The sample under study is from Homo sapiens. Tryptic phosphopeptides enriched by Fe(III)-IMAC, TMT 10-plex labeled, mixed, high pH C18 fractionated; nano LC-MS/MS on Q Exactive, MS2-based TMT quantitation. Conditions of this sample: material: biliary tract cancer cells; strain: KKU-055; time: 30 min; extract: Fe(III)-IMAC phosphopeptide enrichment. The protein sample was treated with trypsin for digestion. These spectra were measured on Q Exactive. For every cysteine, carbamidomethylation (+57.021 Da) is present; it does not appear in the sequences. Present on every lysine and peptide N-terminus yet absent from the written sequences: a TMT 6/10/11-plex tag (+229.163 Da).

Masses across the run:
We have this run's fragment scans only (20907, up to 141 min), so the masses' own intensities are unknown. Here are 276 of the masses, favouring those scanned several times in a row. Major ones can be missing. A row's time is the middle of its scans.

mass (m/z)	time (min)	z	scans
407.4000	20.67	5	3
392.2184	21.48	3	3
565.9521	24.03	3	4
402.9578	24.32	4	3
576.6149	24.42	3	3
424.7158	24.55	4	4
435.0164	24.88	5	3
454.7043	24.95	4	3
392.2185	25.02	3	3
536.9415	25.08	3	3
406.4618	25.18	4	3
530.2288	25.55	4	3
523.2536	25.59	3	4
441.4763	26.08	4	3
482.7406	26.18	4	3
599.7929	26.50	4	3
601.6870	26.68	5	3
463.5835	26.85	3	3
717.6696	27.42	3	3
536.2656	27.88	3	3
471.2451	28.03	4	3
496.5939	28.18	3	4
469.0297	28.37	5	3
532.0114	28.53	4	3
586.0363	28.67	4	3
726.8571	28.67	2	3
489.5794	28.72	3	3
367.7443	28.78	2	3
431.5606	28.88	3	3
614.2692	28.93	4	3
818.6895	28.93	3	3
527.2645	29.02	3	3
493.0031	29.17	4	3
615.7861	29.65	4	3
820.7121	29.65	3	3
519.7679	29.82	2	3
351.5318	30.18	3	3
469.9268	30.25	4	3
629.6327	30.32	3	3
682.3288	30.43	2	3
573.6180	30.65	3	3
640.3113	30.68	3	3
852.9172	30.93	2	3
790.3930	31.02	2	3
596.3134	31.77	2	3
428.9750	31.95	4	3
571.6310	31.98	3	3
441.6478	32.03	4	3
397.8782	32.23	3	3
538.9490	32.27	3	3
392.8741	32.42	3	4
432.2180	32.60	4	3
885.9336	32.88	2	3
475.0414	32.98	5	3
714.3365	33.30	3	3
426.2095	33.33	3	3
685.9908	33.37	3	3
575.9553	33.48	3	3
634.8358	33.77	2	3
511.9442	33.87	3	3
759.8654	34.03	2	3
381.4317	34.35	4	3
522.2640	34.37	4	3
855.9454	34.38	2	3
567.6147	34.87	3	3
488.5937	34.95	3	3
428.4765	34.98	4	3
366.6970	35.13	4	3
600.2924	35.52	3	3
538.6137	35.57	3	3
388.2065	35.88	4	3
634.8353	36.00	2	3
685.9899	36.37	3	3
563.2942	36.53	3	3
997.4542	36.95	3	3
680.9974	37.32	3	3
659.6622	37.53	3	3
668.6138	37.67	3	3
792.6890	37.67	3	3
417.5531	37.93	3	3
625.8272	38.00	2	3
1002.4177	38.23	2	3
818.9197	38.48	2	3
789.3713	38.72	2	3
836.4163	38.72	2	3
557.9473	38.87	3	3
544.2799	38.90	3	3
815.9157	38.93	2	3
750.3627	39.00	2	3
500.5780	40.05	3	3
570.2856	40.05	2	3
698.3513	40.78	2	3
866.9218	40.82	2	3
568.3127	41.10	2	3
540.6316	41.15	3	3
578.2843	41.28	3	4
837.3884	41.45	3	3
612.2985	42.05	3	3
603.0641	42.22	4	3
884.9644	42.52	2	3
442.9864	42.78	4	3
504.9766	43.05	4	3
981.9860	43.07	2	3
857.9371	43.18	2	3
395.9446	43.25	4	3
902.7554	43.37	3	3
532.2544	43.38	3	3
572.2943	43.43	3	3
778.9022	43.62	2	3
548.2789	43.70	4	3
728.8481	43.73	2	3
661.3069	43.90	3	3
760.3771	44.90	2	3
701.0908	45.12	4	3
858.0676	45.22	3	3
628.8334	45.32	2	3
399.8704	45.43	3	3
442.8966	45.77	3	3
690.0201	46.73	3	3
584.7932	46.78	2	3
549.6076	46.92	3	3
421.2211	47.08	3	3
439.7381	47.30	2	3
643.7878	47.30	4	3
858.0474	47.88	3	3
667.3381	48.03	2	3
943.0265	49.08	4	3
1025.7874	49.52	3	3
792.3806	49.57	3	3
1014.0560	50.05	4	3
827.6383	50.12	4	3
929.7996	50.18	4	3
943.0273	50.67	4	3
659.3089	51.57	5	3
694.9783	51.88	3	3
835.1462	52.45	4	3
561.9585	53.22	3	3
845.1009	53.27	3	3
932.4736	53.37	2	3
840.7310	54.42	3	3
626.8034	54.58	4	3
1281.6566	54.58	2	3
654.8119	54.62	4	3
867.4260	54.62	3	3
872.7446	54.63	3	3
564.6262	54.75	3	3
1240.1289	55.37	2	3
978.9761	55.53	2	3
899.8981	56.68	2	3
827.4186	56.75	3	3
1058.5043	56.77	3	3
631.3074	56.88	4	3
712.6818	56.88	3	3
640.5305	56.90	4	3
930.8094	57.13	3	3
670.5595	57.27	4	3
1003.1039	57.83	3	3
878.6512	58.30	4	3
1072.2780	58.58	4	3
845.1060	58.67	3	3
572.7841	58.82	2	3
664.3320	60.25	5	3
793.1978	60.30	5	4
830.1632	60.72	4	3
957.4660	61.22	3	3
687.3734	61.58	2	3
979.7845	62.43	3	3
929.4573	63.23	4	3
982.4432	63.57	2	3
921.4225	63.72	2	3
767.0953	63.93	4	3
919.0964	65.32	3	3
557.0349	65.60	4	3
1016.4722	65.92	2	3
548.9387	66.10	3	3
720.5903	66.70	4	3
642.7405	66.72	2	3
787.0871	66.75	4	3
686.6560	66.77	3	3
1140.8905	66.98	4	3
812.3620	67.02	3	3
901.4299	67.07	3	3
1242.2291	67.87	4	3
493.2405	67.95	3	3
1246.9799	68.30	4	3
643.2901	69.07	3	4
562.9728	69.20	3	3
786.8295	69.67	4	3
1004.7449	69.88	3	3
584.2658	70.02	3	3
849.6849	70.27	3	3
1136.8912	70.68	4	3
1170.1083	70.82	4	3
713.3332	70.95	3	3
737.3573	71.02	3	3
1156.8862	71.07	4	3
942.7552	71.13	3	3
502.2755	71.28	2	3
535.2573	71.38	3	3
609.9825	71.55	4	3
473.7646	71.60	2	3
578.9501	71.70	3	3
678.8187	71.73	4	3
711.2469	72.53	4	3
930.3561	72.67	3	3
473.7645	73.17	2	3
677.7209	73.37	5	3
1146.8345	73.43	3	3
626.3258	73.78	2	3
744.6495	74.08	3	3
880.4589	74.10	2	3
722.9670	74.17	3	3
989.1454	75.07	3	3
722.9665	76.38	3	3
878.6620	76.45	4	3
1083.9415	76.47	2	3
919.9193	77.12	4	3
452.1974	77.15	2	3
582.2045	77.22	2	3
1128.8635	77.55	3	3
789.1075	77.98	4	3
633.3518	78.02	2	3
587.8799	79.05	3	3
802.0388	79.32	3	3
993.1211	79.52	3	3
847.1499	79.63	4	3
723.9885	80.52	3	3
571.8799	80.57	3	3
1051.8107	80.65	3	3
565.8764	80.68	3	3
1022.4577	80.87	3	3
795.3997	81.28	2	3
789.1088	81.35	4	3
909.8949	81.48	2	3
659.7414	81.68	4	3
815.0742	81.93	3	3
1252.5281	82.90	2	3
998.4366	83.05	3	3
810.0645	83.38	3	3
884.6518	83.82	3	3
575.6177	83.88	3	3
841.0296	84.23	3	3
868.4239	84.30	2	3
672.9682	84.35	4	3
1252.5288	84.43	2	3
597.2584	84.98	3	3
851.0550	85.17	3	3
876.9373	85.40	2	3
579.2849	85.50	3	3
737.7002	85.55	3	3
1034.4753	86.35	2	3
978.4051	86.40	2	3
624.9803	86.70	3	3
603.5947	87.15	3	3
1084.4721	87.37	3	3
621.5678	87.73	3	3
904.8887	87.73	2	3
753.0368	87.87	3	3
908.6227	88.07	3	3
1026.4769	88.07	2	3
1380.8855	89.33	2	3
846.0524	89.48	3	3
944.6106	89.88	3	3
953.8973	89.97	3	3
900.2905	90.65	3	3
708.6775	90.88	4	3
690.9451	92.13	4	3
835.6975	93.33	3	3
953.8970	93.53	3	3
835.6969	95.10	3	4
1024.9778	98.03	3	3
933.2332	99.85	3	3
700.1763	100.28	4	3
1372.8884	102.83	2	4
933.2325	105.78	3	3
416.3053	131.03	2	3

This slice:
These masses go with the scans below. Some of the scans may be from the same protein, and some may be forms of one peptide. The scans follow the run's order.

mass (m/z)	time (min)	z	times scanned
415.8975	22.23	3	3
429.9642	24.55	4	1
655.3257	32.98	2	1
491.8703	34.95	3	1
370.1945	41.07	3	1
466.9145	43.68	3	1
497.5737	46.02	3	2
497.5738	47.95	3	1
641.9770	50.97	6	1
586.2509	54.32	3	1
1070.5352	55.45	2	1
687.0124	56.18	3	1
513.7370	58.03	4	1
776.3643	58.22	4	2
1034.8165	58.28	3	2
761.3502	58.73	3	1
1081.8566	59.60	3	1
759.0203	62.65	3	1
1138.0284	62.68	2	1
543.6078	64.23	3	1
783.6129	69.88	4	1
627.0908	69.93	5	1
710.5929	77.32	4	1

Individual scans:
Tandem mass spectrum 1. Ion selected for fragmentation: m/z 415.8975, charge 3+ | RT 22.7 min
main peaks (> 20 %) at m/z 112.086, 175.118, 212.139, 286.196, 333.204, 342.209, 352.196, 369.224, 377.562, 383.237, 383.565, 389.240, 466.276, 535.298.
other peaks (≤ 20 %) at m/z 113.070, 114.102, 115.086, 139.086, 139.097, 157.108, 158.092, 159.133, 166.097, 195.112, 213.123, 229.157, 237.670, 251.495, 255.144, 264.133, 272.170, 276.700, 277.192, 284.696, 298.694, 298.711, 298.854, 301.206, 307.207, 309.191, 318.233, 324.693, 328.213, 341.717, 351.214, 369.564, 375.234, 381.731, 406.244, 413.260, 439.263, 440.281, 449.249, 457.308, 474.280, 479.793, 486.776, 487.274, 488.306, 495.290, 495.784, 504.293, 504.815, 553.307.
Explained peaks: [(112.086, "immonium R-17"), (157.108, "y1-18"), (158.092, "y1-17"), (175.118, "y1"), (229.157, "b2^2+"), (255.144, "y2-17"), (272.170, "y2"), (298.694, "b3-17^2+"), (301.206, "b1"), (307.207, "b3^2+"), (341.717, "b4-98^2+"), (351.214, "y3-18"), (352.196, "y3-17"), (369.224, "y3"), (383.237, "precursor-98^3+"), (440.281, "b2-17"), (449.249, "y4-17"), (457.308, "b2"), (466.276, "y4"), (535.298, "y5-98")]
Proposed peptides:
1) ARRS[Phospho]PPPR (near certain)

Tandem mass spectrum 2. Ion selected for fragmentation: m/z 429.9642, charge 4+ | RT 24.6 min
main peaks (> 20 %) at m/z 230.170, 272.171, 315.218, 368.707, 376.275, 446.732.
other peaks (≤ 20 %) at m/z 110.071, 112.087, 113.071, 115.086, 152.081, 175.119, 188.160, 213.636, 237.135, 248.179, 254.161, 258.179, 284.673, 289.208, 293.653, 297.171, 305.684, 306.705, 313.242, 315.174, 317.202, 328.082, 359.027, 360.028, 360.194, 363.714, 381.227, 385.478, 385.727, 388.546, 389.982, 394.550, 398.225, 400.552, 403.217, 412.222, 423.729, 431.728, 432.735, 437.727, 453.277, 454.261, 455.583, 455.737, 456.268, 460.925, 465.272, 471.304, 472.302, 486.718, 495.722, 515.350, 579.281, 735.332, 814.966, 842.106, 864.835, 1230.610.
Explained peaks: [(110.071, "immonium H"), (112.087, "immonium R-17"), (230.170, "tag ion"), (258.179, "y2-17^2+"), (289.208, "a1"), (297.171, "b3-17^2+"), (305.684, "b3^2+"), (306.705, "y3-17^2+"), (315.218, "y3^2+"), (317.202, "b1"), (368.707, "b5-98^2+"), (376.275, "y1"), (412.222, "b6-98^2+"), (454.261, "b2"), (495.722, "b7-98^2+"), (515.350, "y2-17")]
Proposed peptides:
1) SHRGS[Phospho]SS[Phospho]PRK (toss-up)

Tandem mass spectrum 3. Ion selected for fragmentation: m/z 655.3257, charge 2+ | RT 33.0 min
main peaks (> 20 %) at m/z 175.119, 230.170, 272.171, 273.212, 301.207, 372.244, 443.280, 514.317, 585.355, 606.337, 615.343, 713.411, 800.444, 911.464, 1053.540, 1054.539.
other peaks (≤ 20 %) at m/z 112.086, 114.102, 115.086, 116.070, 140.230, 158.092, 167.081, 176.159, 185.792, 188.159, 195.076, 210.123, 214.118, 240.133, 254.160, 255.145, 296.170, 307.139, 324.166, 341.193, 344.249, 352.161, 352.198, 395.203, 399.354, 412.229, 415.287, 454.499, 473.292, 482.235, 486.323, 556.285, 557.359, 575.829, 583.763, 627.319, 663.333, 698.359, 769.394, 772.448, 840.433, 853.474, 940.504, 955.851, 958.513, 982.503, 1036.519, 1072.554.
Explained peaks: [(112.086, "immonium R-17"), (158.092, "y1-17"), (175.119, "y1"), (214.118, "internal-AAA"), (230.170, "tag ion"), (254.160, "y2-18"), (255.145, "y2-17"), (272.171, "y2"), (273.212, "a1"), (301.207, "b1"), (344.249, "a2"), (372.244, "b2"), (412.229, "y4-98"), (415.287, "a3"), (443.280, "b3"), (486.323, "a4"), (514.317, "b4"), (556.285, "y6-98"), (557.359, "a5"), (585.355, "b5"), (606.337, "precursor-98^2+"), (627.319, "y7-98"), (698.359, "y8-98"), (713.411, "b7"), (769.394, "y9-98"), (772.448, "a8"), (800.444, "b8"), (840.433, "y10-98"), (911.464, "y11-98"), (940.504, "b10-98")]
Proposed peptides:
1) AAAAAAGSGT[Phospho]PR (near certain)

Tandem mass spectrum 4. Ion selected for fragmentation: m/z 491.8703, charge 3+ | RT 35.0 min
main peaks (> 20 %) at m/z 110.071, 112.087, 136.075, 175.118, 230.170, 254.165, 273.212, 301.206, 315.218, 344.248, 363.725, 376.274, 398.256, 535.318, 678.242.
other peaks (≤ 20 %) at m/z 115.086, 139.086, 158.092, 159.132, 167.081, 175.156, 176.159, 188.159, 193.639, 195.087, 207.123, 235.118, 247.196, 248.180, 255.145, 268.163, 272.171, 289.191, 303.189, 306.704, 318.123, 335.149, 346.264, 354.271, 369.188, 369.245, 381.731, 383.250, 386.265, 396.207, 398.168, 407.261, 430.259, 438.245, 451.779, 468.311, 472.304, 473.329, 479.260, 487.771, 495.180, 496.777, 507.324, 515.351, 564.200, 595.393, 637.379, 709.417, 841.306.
Explained peaks: [(110.071, "immonium H"), (112.087, "immonium R-17"), (136.075, "immonium Y"), (158.092, "y1-17"), (175.118, "y1"), (207.123, "internal-PH-28"), (230.170, "tag ion"), (235.118, "internal-PH"), (268.163, "b3^2+"), (273.212, "a1"), (301.206, "b1"), (318.123, "y2-17"), (335.149, "y2"), (398.256, "b2"), (495.180, "y3"), (507.324, "a3"), (535.318, "b3"), (564.200, "y4-98"), (678.242, "y5-98"), (841.306, "y6-98")]
Proposed peptides:
1) APHYNS[Phospho]CCR (near certain)

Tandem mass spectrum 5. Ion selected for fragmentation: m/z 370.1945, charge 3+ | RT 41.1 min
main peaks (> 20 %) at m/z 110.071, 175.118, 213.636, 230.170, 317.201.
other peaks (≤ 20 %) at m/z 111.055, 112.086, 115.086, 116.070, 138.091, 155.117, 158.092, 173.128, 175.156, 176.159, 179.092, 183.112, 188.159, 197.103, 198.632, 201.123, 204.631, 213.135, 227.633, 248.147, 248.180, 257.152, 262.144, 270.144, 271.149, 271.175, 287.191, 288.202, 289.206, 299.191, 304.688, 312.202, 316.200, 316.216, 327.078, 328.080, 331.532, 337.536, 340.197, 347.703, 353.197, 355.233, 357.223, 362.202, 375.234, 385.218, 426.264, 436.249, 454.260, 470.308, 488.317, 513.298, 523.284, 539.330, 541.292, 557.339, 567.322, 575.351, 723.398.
Explained peaks: [(110.071, "immonium H"), (112.086, "immonium R-17"), (158.092, "y1-17"), (173.128, "internal-SL-28"), (175.118, "y1"), (183.112, "internal-SL-18"), (201.123, "internal-SL"), (227.633, "b2^2+"), (230.170, "tag ion"), (262.144, "b3-18^2+"), (271.149, "b3^2+"), (271.175, "y2-17"), (288.202, "y2"), (289.206, "a1"), (317.201, "b1"), (337.536, "precursor-98^3+"), (347.703, "y6-98^2+"), (357.223, "y3-98"), (362.202, "b5-98^2+"), (426.264, "a2"), (436.249, "b2-18"), (454.260, "b2"), (470.308, "y4-98"), (513.298, "a3"), (523.284, "b3-18"), (541.292, "b3"), (557.339, "y5-98"), (723.398, "b5-98")]
Proposed peptides:
1) SHSLS[Phospho]IR (likely)
2) SHS[Phospho]LSIR (long shot)

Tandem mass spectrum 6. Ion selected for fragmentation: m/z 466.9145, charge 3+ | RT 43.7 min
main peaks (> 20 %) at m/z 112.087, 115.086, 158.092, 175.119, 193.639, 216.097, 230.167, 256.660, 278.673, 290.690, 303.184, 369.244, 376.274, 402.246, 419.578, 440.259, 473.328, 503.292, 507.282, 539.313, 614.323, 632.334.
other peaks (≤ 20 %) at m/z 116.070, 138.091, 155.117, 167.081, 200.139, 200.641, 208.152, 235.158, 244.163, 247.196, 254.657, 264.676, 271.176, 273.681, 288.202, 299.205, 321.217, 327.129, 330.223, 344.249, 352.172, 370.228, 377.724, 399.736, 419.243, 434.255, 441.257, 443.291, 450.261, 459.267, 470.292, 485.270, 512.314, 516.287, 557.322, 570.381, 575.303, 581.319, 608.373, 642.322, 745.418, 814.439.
Explained peaks: [(112.087, "immonium R-17"), (158.092, "y1-17"), (175.119, "y1"), (193.639, "b1^2+"), (216.097, "internal-TN"), (230.167, "tag ion"), (235.158, "b2-18^2+"), (244.163, "b2^2+"), (271.176, "y2-17"), (278.673, "b3-98^2+"), (288.202, "y2"), (399.736, "b5-98^2+"), (402.246, "y3"), (434.255, "precursor-98^3+"), (450.261, "b6-98^2+"), (470.292, "b2-17"), (503.292, "y4"), (507.282, "b7-98^2+"), (614.323, "y5-18"), (632.334, "y5"), (745.418, "y6"), (814.439, "y7-98")]
Proposed peptides:
1) RTS[Phospho]IETNIR (very likely)
2) RT[Phospho]SIETNIR (long shot)

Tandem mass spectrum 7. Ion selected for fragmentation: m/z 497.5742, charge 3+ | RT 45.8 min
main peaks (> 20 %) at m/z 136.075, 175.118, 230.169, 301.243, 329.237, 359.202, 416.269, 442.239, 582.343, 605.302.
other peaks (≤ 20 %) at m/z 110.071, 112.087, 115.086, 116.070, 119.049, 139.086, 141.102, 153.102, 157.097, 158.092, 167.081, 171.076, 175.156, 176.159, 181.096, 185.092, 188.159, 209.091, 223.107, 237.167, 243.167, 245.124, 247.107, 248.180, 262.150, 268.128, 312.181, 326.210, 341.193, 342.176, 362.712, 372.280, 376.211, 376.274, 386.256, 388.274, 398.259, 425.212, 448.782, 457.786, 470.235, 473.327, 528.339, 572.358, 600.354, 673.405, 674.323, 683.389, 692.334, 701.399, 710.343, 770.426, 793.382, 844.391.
Explained peaks: [(112.087, "immonium R-17"), (136.075, "immonium Y"), (157.097, "internal-SP-28"), (158.092, "y1-17"), (167.081, "internal-SP-18"), (175.118, "y1"), (185.092, "internal-SP"), (230.169, "tag ion"), (245.124, "y2-17"), (262.150, "y2"), (301.243, "a1"), (329.237, "b1"), (341.193, "y3-18"), (342.176, "y3-17"), (359.202, "y3"), (388.274, "a2"), (398.259, "b2-18"), (416.269, "b2"), (442.239, "y4-98"), (572.358, "a4"), (582.343, "b4-18"), (600.354, "b4"), (605.302, "y5-98"), (673.405, "a5"), (683.389, "b5-18"), (692.334, "y6-98"), (701.399, "b5"), (770.426, "b6-18"), (793.382, "y7-98")]
Proposed peptides:
1) VSPSTSYT[Phospho]PSR (near certain)

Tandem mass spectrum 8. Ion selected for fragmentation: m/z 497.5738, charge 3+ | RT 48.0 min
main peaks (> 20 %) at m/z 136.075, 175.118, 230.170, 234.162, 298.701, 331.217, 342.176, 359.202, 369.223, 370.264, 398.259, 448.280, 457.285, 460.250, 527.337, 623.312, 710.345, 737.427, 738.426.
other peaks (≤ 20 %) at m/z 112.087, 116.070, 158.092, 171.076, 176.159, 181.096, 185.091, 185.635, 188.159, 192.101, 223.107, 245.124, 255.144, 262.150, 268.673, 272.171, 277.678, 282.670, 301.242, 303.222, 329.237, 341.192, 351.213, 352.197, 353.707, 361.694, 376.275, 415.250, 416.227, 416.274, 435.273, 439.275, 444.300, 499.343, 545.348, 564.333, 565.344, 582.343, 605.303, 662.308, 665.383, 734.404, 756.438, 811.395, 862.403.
The same precursor as scan 7, but 2 min later. A modification may sit on another residue here, which would move the fragments between the two sites. Recurring here: that scan's b1, y1, y2 and y3.
Explained peaks: [(112.087, "immonium R-17"), (136.075, "immonium Y"), (158.092, "y1-17"), (175.118, "y1"), (230.170, "tag ion"), (245.124, "y2-17"), (262.150, "y2"), (301.242, "a1"), (329.237, "b1"), (341.192, "y3-18"), (342.176, "y3-17"), (359.202, "y3"), (398.259, "b2-98"), (460.250, "y4"), (582.343, "b4-98"), (605.303, "y5-18"), (623.312, "y5"), (662.308, "b4-18"), (710.345, "y6"), (811.395, "y7")]
Proposed peptides:
1) VS[Phospho]PSTSYTPSR (very likely)
2) VSPS[Phospho]TSYTPSR (long shot)

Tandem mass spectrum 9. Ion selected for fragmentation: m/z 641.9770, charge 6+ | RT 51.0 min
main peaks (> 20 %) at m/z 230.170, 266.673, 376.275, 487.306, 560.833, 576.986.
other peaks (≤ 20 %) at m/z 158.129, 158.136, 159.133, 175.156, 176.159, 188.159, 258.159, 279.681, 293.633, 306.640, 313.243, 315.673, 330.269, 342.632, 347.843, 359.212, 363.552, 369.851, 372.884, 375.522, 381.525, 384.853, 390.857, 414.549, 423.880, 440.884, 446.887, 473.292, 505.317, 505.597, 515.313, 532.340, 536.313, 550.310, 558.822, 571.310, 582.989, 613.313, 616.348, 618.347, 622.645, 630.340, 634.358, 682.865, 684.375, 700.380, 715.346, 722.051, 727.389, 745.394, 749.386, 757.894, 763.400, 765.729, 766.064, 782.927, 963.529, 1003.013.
Explained peaks: nothing assigned
Proposed peptides: not identified

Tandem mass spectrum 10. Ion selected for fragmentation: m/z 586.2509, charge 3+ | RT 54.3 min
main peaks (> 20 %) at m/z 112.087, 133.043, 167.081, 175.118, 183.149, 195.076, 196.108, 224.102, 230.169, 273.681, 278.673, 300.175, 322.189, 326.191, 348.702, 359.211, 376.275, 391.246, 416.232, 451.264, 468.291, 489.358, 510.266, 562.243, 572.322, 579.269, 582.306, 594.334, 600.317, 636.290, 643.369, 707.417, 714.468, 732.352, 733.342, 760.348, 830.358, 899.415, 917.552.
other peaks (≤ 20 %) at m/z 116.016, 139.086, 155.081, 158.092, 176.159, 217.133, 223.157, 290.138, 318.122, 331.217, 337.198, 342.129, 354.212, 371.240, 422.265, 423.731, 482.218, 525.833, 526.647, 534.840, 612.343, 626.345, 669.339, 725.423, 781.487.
Explained peaks: [(112.087, "immonium R-17"), (133.043, "immonium C(cam)"), (158.092, "y1-17"), (175.118, "y1"), (230.169, "tag ion"), (290.138, "y4^2+"), (318.122, "y2-17"), (331.217, "a1"), (359.211, "b1"), (416.232, "b2"), (482.218, "y3"), (562.243, "y4-17"), (572.322, "a4"), (579.269, "y4"), (582.306, "b4-18"), (600.317, "b4"), (636.290, "y5"), (732.352, "a5"), (733.342, "y6"), (760.348, "b5"), (899.415, "y8-98")]
Proposed peptides:
1) EGPSCPS[Phospho]PGPFCR (near certain)

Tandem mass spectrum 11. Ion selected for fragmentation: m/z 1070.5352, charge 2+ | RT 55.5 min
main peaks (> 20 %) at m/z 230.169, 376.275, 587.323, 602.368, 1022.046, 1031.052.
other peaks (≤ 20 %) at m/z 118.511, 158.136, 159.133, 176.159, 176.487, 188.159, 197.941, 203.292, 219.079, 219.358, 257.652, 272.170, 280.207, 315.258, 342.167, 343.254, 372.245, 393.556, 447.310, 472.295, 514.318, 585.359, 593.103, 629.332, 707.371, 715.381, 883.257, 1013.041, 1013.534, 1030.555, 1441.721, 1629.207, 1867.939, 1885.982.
Explained peaks: [(230.169, "tag ion"), (315.258, "a1"), (343.254, "b1"), (376.275, "y1"), (472.295, "b2"), (587.323, "b3"), (602.368, "y3"), (629.332, "b9^2+"), (715.381, "b4")]
Proposed peptides:
1) LEDQLSEGRNS[Phospho]PEK (very likely)
2) LEDQLS[Phospho]EGRNSPEK (long shot)

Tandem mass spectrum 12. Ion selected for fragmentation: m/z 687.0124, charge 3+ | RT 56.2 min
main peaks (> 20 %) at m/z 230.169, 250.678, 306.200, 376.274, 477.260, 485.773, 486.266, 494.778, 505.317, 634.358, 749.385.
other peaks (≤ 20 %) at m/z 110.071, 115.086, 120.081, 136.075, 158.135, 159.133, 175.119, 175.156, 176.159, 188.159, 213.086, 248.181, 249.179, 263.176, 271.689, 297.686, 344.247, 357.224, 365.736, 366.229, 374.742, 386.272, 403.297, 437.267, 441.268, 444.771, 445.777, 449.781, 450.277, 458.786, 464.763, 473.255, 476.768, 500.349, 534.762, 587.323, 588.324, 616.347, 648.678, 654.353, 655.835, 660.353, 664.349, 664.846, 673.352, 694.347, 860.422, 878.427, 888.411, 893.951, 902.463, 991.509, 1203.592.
Explained peaks: [(120.081, "immonium F"), (230.169, "tag ion"), (263.176, "b2-17^2+"), (271.689, "b2^2+"), (306.200, "b3-98^2+"), (376.274, "y1"), (386.272, "b1"), (485.773, "b6-98^2+"), (505.317, "y2"), (534.762, "b6^2+"), (616.347, "y3-18"), (634.358, "y3"), (654.353, "precursor-98^3+"), (664.349, "b9-98^2+"), (664.846, "b9-98^2+ M+1"), (749.385, "y4"), (860.422, "y5-18"), (878.427, "y5"), (991.509, "y6"), (1203.592, "y8")]
Proposed peptides:
1) RRS[Phospho]FPDIEDEEK (near certain)

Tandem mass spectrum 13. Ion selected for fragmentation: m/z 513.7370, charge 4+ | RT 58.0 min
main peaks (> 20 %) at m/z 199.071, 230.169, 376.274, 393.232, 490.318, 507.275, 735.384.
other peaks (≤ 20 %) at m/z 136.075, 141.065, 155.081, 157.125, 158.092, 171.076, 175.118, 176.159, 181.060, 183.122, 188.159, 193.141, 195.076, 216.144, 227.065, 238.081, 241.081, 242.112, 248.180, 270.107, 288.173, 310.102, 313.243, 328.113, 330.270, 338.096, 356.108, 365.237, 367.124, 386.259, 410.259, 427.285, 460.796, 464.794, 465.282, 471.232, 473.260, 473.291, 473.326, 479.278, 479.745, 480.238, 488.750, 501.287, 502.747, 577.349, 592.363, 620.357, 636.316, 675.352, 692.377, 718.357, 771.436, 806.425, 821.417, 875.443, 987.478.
Explained peaks: [(136.075, "immonium Y"), (230.169, "tag ion"), (365.237, "a1"), (376.274, "y1"), (393.232, "b1"), (473.291, "y2-17"), (479.278, "a2"), (490.318, "y2"), (507.275, "b2"), (577.349, "y3"), (592.363, "a3"), (620.357, "b3"), (675.352, "y4-17"), (692.377, "y4"), (718.357, "b4-17"), (735.384, "b4"), (806.425, "b5"), (821.417, "y5"), (875.443, "b6-98")]
Proposed peptides:
1) YNLDAS[Phospho]EEEDSNK (near certain)

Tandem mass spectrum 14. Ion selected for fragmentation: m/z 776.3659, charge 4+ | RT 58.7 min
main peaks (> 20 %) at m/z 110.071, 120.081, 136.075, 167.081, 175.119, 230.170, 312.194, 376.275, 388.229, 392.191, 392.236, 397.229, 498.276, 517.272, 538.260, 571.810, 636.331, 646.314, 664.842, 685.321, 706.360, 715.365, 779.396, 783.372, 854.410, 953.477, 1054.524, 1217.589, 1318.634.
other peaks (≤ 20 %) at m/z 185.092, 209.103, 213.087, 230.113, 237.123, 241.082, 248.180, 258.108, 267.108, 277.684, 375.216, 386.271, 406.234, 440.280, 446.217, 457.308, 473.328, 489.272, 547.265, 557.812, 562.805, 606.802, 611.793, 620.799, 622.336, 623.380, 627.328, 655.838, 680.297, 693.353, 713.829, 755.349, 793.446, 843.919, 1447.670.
Explained peaks: [(110.071, "immonium H"), (120.081, "immonium F"), (136.075, "immonium Y"), (167.081, "internal-SP-18"), (175.119, "y1"), (185.092, "internal-SP"), (209.103, "internal-AH"), (230.113, "internal-TQ"), (230.170, "tag ion"), (258.108, "internal-QE"), (267.108, "internal-HE"), (277.684, "b3^2+"), (312.194, "b4-98^2+"), (386.271, "b1"), (388.229, "y3"), (392.191, "y6^2+"), (406.234, "b6-98^2+"), (440.280, "b2-17"), (446.217, "b6-18^2+"), (457.308, "b2"), (498.276, "b8-98^2+"), (517.272, "y4"), (538.260, "b8-18^2+"), (547.265, "b8^2+"), (571.810, "b9-98^2+"), (611.793, "b9-18^2+"), (620.799, "b9^2+"), (623.380, "b4-98"), (636.331, "b10-98^2+"), (646.314, "y5"), (664.842, "b11-98^2+"), (685.321, "b10^2+"), (713.829, "b11^2+"), (715.365, "b12-98^2+"), (755.349, "b12-18^2+"), (779.396, "b13-98^2+"), (783.372, "y6"), (843.919, "b14-98^2+"), (854.410, "y7"), (953.477, "y8"), (1054.524, "y9"), (1217.589, "y10"), (1318.634, "y11"), (1447.670, "y12")]
Proposed peptides:
1) RAPS[Phospho]TSPSFEGTQETYTVAHEENVR (likely)
2) RAPSTS[Phospho]PSFEGTQETYTVAHEENVR (long shot)

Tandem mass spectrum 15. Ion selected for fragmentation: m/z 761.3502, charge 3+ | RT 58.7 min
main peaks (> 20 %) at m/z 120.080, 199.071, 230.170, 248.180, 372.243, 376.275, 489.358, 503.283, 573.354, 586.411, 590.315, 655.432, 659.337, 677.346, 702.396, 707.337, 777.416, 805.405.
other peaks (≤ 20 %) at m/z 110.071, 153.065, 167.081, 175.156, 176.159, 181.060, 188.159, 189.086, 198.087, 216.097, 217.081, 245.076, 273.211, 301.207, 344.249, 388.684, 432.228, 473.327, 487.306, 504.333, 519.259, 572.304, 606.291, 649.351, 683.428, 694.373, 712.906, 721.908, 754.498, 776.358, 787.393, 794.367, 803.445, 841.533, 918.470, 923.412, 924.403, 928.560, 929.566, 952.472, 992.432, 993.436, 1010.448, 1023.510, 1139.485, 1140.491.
Explained peaks: [(120.080, "immonium F"), (189.086, "internal-DT-28"), (198.087, "internal-SQ-18"), (199.071, "internal-DT-18"), (216.097, "internal-SQ"), (217.081, "internal-DT"), (230.170, "tag ion"), (245.076, "internal-ED"), (273.211, "a1"), (301.207, "b1"), (344.249, "a2"), (372.243, "b2"), (376.275, "y1"), (487.306, "y2-17"), (503.283, "b3"), (504.333, "y2"), (572.304, "b4-18"), (573.354, "y3-98"), (590.315, "b4"), (649.351, "a5"), (659.337, "b5-18"), (677.346, "b5"), (702.396, "y4-98"), (787.393, "b6-18"), (803.445, "y5-98"), (805.405, "b6"), (918.470, "y6-98"), (952.472, "b7"), (1023.510, "b8")]
Proposed peptides:
1) AAMSSQFANEDTES[Phospho]QK (very likely)

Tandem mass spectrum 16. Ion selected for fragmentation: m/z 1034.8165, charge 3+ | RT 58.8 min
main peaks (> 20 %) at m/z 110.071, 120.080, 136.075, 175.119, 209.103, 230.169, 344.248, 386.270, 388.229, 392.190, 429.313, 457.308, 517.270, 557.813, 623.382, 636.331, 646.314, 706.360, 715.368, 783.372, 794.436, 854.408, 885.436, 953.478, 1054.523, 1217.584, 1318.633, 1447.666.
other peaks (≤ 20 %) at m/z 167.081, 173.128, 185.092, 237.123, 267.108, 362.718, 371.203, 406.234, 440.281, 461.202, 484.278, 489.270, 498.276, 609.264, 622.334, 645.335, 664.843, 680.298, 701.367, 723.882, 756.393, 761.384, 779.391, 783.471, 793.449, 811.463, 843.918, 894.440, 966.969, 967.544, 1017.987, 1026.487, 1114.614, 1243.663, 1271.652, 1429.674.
Explained peaks: [(110.071, "immonium H"), (120.080, "immonium F"), (136.075, "immonium Y"), (167.081, "internal-SP-18"), (175.119, "y1"), (185.092, "internal-SP"), (209.103, "internal-AH"), (230.169, "tag ion"), (267.108, "internal-HE"), (362.718, "b5-98^2+"), (371.203, "y3-17"), (386.270, "b1"), (388.229, "y3"), (392.190, "y6^2+"), (406.234, "b6-98^2+"), (429.313, "a2"), (440.281, "b2-17"), (457.308, "b2"), (461.202, "internal-PSFE"), (498.276, "b8-98^2+"), (517.270, "y4"), (623.382, "b4-98"), (636.331, "b10-98^2+"), (646.314, "y5"), (664.843, "b11-98^2+"), (715.368, "b12-98^2+"), (779.391, "b13-98^2+"), (783.372, "y6"), (811.463, "b6-98"), (843.918, "b14-98^2+"), (854.408, "y7"), (894.440, "b15-98^2+"), (953.478, "y8"), (1026.487, "b17-98^2+"), (1054.523, "y9"), (1217.584, "y10"), (1271.652, "b10-98"), (1318.633, "y11"), (1429.674, "y12-18"), (1447.666, "y12")]
Proposed peptides:
1) RAPS[Phospho]TSPSFEGTQETYTVAHEENVR (toss-up)
2) RAPST[Phospho]SPSFEGTQETYTVAHEENVR (long shot)
3) RAPSTS[Phospho]PSFEGTQETYTVAHEENVR (long shot)

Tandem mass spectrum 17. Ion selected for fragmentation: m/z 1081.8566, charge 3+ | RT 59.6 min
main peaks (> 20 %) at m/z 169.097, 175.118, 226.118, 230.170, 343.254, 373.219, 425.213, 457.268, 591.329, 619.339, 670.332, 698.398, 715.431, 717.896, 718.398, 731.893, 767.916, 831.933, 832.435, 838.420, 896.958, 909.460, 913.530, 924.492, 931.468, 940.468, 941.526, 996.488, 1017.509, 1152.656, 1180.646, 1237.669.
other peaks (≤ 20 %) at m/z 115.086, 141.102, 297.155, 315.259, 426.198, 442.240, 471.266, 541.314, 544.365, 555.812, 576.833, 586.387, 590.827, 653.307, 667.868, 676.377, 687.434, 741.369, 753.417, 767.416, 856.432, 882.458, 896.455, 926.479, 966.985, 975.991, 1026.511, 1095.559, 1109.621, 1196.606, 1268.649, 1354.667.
Explained peaks: [(141.102, "internal-PA-28"), (169.097, "internal-PA"), (175.118, "y1"), (226.118, "internal-PQ"), (230.170, "tag ion"), (297.155, "internal-PQA"), (315.259, "a1"), (343.254, "b1"), (373.219, "y3"), (426.198, "internal-PQAE"), (442.240, "y4-98"), (471.266, "b6^2+"), (586.387, "b3"), (590.827, "b9^2+"), (591.329, "b9^2+ M+1"), (619.339, "b10^2+"), (667.868, "b11^2+"), (670.332, "y6-98"), (687.434, "a4"), (698.398, "b4-17"), (715.431, "b4"), (731.893, "b12^2+"), (741.369, "y7-98"), (767.416, "b13^2+"), (767.916, "b13^2+ M+1"), (831.933, "b14^2+"), (832.435, "b14^2+ M+1"), (838.420, "y8-98"), (896.455, "b15^2+"), (909.460, "y9-98"), (913.530, "a6"), (924.492, "b6-17"), (931.468, "b16-17^2+"), (941.526, "b6"), (966.985, "b17-17^2+"), (996.488, "y10-98"), (1017.509, "b18-17^2+"), (1095.559, "y11-98"), (1109.621, "b8"), (1152.656, "a9"), (1180.646, "b9"), (1196.606, "y12-98"), (1237.669, "b10"), (1354.667, "y14-98")]
Proposed peptides:
1) ISREPEPAAGPQAEESATVSAPAPMS[Phospho]PTR (near certain)

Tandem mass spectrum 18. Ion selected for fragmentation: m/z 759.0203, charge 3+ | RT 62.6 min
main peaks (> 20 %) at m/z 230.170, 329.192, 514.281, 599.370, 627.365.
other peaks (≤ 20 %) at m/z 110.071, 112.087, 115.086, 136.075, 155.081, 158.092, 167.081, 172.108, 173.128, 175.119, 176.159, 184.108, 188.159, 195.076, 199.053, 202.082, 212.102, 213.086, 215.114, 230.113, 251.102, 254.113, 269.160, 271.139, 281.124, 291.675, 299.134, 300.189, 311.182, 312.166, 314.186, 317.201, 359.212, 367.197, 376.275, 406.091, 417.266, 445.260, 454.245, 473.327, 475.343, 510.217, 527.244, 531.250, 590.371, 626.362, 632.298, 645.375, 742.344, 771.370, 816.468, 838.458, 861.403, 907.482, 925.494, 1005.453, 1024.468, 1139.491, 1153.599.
Explained peaks: [(112.087, "immonium R-17"), (136.075, "immonium Y"), (155.081, "internal-PG"), (158.092, "y1-17"), (175.119, "y1"), (184.108, "internal-PN-28"), (202.082, "internal-NS"), (212.102, "internal-PN"), (213.086, "internal-DP"), (215.114, "y2-17"), (230.113, "internal-TQ"), (230.170, "tag ion"), (281.124, "internal-PNS-18"), (299.134, "internal-PNS"), (311.182, "y3-18"), (312.166, "y3-17"), (317.201, "b1"), (329.192, "y3"), (417.266, "a2"), (445.260, "b2"), (514.281, "b3-98"), (527.244, "internal-PNSLD"), (531.250, "y5"), (627.365, "b4-98"), (632.298, "y6"), (742.344, "y7-18"), (838.458, "b6-98"), (861.403, "y8"), (925.494, "b7-98"), (1005.453, "b7-18"), (1024.468, "y9"), (1139.491, "y10"), (1153.599, "b9-98")]
Proposed peptides:
1) SQS[Phospho]LPNSLDYTQTSDPGR (very likely)

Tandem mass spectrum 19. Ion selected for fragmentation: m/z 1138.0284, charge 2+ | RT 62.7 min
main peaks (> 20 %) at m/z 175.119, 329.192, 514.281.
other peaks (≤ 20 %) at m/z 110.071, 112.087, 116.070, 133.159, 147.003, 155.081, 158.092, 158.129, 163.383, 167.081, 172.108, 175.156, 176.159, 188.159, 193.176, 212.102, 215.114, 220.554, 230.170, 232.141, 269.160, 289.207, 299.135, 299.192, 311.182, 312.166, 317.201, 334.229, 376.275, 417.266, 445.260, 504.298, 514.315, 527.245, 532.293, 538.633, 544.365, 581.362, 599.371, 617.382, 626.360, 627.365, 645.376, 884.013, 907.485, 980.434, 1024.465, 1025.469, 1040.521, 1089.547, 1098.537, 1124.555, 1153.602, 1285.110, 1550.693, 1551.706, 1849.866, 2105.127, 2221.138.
Same neutral mass as scan 18, in a different charge state and at about the same time. A modification may sit on another residue here, which would move the fragments between the two sites. The peaks in common include that scan's b1, b2, y1, y3 and y9.
Explained peaks: [(112.087, "immonium R-17"), (155.081, "internal-PG"), (158.092, "y1-17"), (175.119, "y1"), (212.102, "internal-PN"), (215.114, "y2-17"), (230.170, "tag ion"), (232.141, "y2"), (289.207, "a1"), (311.182, "y3-18"), (312.166, "y3-17"), (317.201, "b1"), (329.192, "y3"), (417.266, "a2"), (445.260, "b2"), (504.298, "a3"), (514.281, "b3-18"), (532.293, "b3"), (617.382, "a4"), (627.365, "b4-18"), (645.376, "b4"), (1024.465, "y9"), (1153.602, "b9-98")]
Proposed peptides:
1) SQSLPNS[Phospho]LDYTQTSDPGR (very likely)

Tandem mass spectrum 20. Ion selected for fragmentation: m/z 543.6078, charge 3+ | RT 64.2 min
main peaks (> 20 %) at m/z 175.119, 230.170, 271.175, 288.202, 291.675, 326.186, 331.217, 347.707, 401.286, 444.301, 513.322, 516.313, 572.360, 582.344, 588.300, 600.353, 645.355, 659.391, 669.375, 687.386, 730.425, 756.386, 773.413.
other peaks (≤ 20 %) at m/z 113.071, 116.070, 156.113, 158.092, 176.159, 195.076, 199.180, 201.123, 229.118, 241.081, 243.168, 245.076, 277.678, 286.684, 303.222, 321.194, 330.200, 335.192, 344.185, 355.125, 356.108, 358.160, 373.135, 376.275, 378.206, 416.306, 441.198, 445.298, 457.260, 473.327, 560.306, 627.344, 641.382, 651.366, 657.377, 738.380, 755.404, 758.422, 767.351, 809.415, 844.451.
Explained peaks: [(158.092, "y1-17"), (175.119, "y1"), (201.123, "internal-DI-28"), (229.118, "internal-DI"), (230.170, "tag ion"), (245.076, "internal-ED"), (271.175, "y2-17"), (288.202, "y2"), (303.222, "a1"), (331.217, "b1"), (355.125, "internal-QED-18"), (358.160, "internal-EDI"), (373.135, "internal-QED"), (378.206, "y6-18^2+"), (401.286, "y3"), (416.306, "a2"), (444.301, "b2"), (513.322, "b3-98"), (516.313, "y4"), (600.353, "b4-98"), (627.344, "y5-18"), (645.355, "y5"), (687.386, "b5-98"), (755.404, "y6-18"), (756.386, "y6-17"), (758.422, "b6-98"), (767.351, "b5-18"), (773.413, "y6"), (844.451, "y7")]
Proposed peptides:
1) TLS[Phospho]SSAQEDIIR (very likely)
2) TLSS[Phospho]SAQEDIIR (long shot)

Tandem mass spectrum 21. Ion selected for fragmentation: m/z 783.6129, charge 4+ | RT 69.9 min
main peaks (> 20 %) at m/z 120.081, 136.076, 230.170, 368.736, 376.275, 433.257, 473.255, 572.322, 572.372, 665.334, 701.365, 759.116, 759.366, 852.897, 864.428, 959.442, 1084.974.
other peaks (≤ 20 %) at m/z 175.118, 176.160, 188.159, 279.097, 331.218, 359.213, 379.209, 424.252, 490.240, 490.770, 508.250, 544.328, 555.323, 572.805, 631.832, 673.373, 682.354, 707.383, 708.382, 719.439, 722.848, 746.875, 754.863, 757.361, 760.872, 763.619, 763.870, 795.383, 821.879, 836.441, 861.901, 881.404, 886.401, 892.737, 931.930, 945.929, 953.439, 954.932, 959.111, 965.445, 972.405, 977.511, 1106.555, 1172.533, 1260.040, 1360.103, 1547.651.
Explained peaks: [(120.081, "immonium F"), (136.076, "immonium Y"), (230.170, "tag ion"), (279.097, "internal-YD"), (331.218, "a1"), (359.213, "b1"), (368.736, "y4^2+"), (376.275, "y1"), (424.252, "y5-18^2+"), (433.257, "y5^2+"), (473.255, "b2"), (490.240, "internal-EFGR"), (490.770, "y6^2+"), (544.328, "a3"), (572.322, "b3"), (572.372, "y3-17"), (631.832, "b8^2+"), (665.334, "y9^2+"), (673.373, "a4"), (701.365, "b4"), (719.439, "y4-17"), (722.848, "y10^2+"), (757.361, "y11-98^2+"), (759.116, "precursor-98^4+"), (759.366, "precursor-98^4+ M+1"), (760.872, "b10^2+"), (795.383, "b11-98^2+"), (821.879, "y12-98^2+"), (852.897, "b12-98^2+"), (864.428, "b5"), (881.404, "b13-98^2+"), (886.401, "y13-98^2+"), (945.929, "b14-98^2+"), (977.511, "b6"), (1084.974, "b16-98^2+"), (1106.555, "b7")]
Proposed peptides:
1) ENVEYIEREES[Phospho]DGEYDEFGRK (near certain)

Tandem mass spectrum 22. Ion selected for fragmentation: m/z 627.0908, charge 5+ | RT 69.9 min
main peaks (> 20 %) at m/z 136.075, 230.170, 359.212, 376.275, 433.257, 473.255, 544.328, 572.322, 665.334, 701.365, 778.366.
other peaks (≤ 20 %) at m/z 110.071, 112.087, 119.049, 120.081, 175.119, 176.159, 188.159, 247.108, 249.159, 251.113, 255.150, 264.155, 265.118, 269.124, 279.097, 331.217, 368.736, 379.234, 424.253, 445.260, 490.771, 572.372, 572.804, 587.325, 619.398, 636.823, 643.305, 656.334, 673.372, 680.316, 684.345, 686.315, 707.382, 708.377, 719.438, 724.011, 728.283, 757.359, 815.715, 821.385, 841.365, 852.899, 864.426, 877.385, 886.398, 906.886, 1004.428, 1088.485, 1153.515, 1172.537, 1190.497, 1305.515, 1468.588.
Same neutral mass as scan 21, at another charge and at about the same time. Recurring here: scan 21's b3, b4, b5, y1, y4^2+, y5^2+, y6^2+ and y9^2+.
Explained peaks: [(112.087, "immonium R-17"), (120.081, "immonium F"), (136.075, "immonium Y"), (230.170, "tag ion"), (279.097, "internal-YD"), (331.217, "a1"), (359.212, "b1"), (368.736, "y4^2+"), (376.275, "y1"), (424.253, "y5-18^2+"), (433.257, "y5^2+"), (445.260, "a2"), (473.255, "b2"), (490.771, "y6^2+"), (544.328, "a3"), (572.322, "b3"), (572.372, "y3-17"), (636.823, "y8^2+"), (656.334, "y9-18^2+"), (665.334, "y9^2+"), (673.372, "a4"), (684.345, "b4-17"), (701.365, "b4"), (719.438, "y4-17"), (757.359, "y11-98^2+"), (852.899, "b12-98^2+"), (864.426, "b5"), (886.398, "y13-98^2+"), (1004.428, "y14-18^2+")]
Proposed peptides:
1) ENVEYIEREES[Phospho]DGEYDEFGRK (near certain)

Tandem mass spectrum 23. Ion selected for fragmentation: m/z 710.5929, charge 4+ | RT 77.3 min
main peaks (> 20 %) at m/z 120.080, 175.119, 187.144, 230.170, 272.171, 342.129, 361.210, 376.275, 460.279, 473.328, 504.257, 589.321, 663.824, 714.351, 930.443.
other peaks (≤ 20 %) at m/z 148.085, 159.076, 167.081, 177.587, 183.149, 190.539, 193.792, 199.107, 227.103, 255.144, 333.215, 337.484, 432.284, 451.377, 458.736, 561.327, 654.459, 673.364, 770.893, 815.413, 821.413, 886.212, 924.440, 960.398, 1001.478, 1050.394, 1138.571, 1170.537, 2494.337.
Explained peaks: nothing assigned
Proposed peptides: unidentified

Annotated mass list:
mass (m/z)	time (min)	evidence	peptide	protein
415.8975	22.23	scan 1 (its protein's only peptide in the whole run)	ARRS[Phospho]PPPR	QSOX2 (rests on one peptide)
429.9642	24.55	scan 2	SHRGS[Phospho]SS[Phospho]PRK (uncertain)	ZRANB2, if the peptide is right
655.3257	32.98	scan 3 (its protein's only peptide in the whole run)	AAAAAAGSGT[Phospho]PR	POLE4 (rests on one peptide)
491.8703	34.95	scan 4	APHYNS[Phospho]CCR	SCNM1
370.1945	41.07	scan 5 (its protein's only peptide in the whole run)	SHSLS[Phospho]IR (site uncertain)	WDR37 (rests on one peptide)
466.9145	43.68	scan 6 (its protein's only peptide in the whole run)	RTS[Phospho]IETNIR (site uncertain)	POU2F1 (or a close relative) (rests on one peptide)
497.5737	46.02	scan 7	VSPSTSYT[Phospho]PSR	MCMBP
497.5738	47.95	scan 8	VS[Phospho]PSTSYTPSR (site uncertain)	MCMBP
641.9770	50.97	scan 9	unassigned	-
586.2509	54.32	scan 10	EGPSCPS[Phospho]PGPFCR	C2CD3
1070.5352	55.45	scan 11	LEDQLSEGRNS[Phospho]PEK (site uncertain)	ZNF318
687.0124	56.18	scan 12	RRS[Phospho]FPDIEDEEK	ZNF318
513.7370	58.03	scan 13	YNLDAS[Phospho]EEEDSNK	ZRANB2
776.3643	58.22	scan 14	RAPS[Phospho]TSPSFEGTQETYTVAHEENVR (site uncertain)	MCRIP2
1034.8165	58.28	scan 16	RAPS[Phospho]TSPSFEGTQETYTVAHEENVR (site uncertain)	MCRIP2
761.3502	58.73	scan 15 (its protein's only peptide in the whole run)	AAMSSQFANEDTES[Phospho]QK	SLC38A4 (rests on one peptide)
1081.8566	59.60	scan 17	ISREPEPAAGPQAEESATVSAPAPMS[Phospho]PTR	SCNM1
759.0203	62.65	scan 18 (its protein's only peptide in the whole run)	SQS[Phospho]LPNSLDYTQTSDPGR	RMDN3 (rests on one peptide)
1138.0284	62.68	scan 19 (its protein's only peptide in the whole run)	SQSLPNS[Phospho]LDYTQTSDPGR	RMDN3 (rests on one peptide)
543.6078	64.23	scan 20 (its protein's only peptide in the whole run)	TLS[Phospho]SSAQEDIIR (site uncertain)	SH2D4A (rests on one peptide)
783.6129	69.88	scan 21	ENVEYIEREES[Phospho]DGEYDEFGRK	ZRANB2
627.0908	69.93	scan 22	ENVEYIEREES[Phospho]DGEYDEFGRK	ZRANB2
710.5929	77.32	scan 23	unassigned	-

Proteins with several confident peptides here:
- Scans 4 and 17: 2 peptides of Sodium channel modifier 1 (SCNM1, Q9BWG6). These scans cover residues 121-129 and 158-186 of its 230 residues.
- Scans 11 and 12: 2 peptides of Zinc finger protein 318 (ZNF318, Q5VUA4). These scans cover residues 525-536 and 1233-1246 of its 2279 residues.
- Scans 13, 21 and 22: 2 peptides of Zinc finger Ran-binding domain-containing protein 2 (ZRANB2, O95218). These scans cover residues 110-130 and 183-195 of its 330 residues. Scan 2 may belong here too.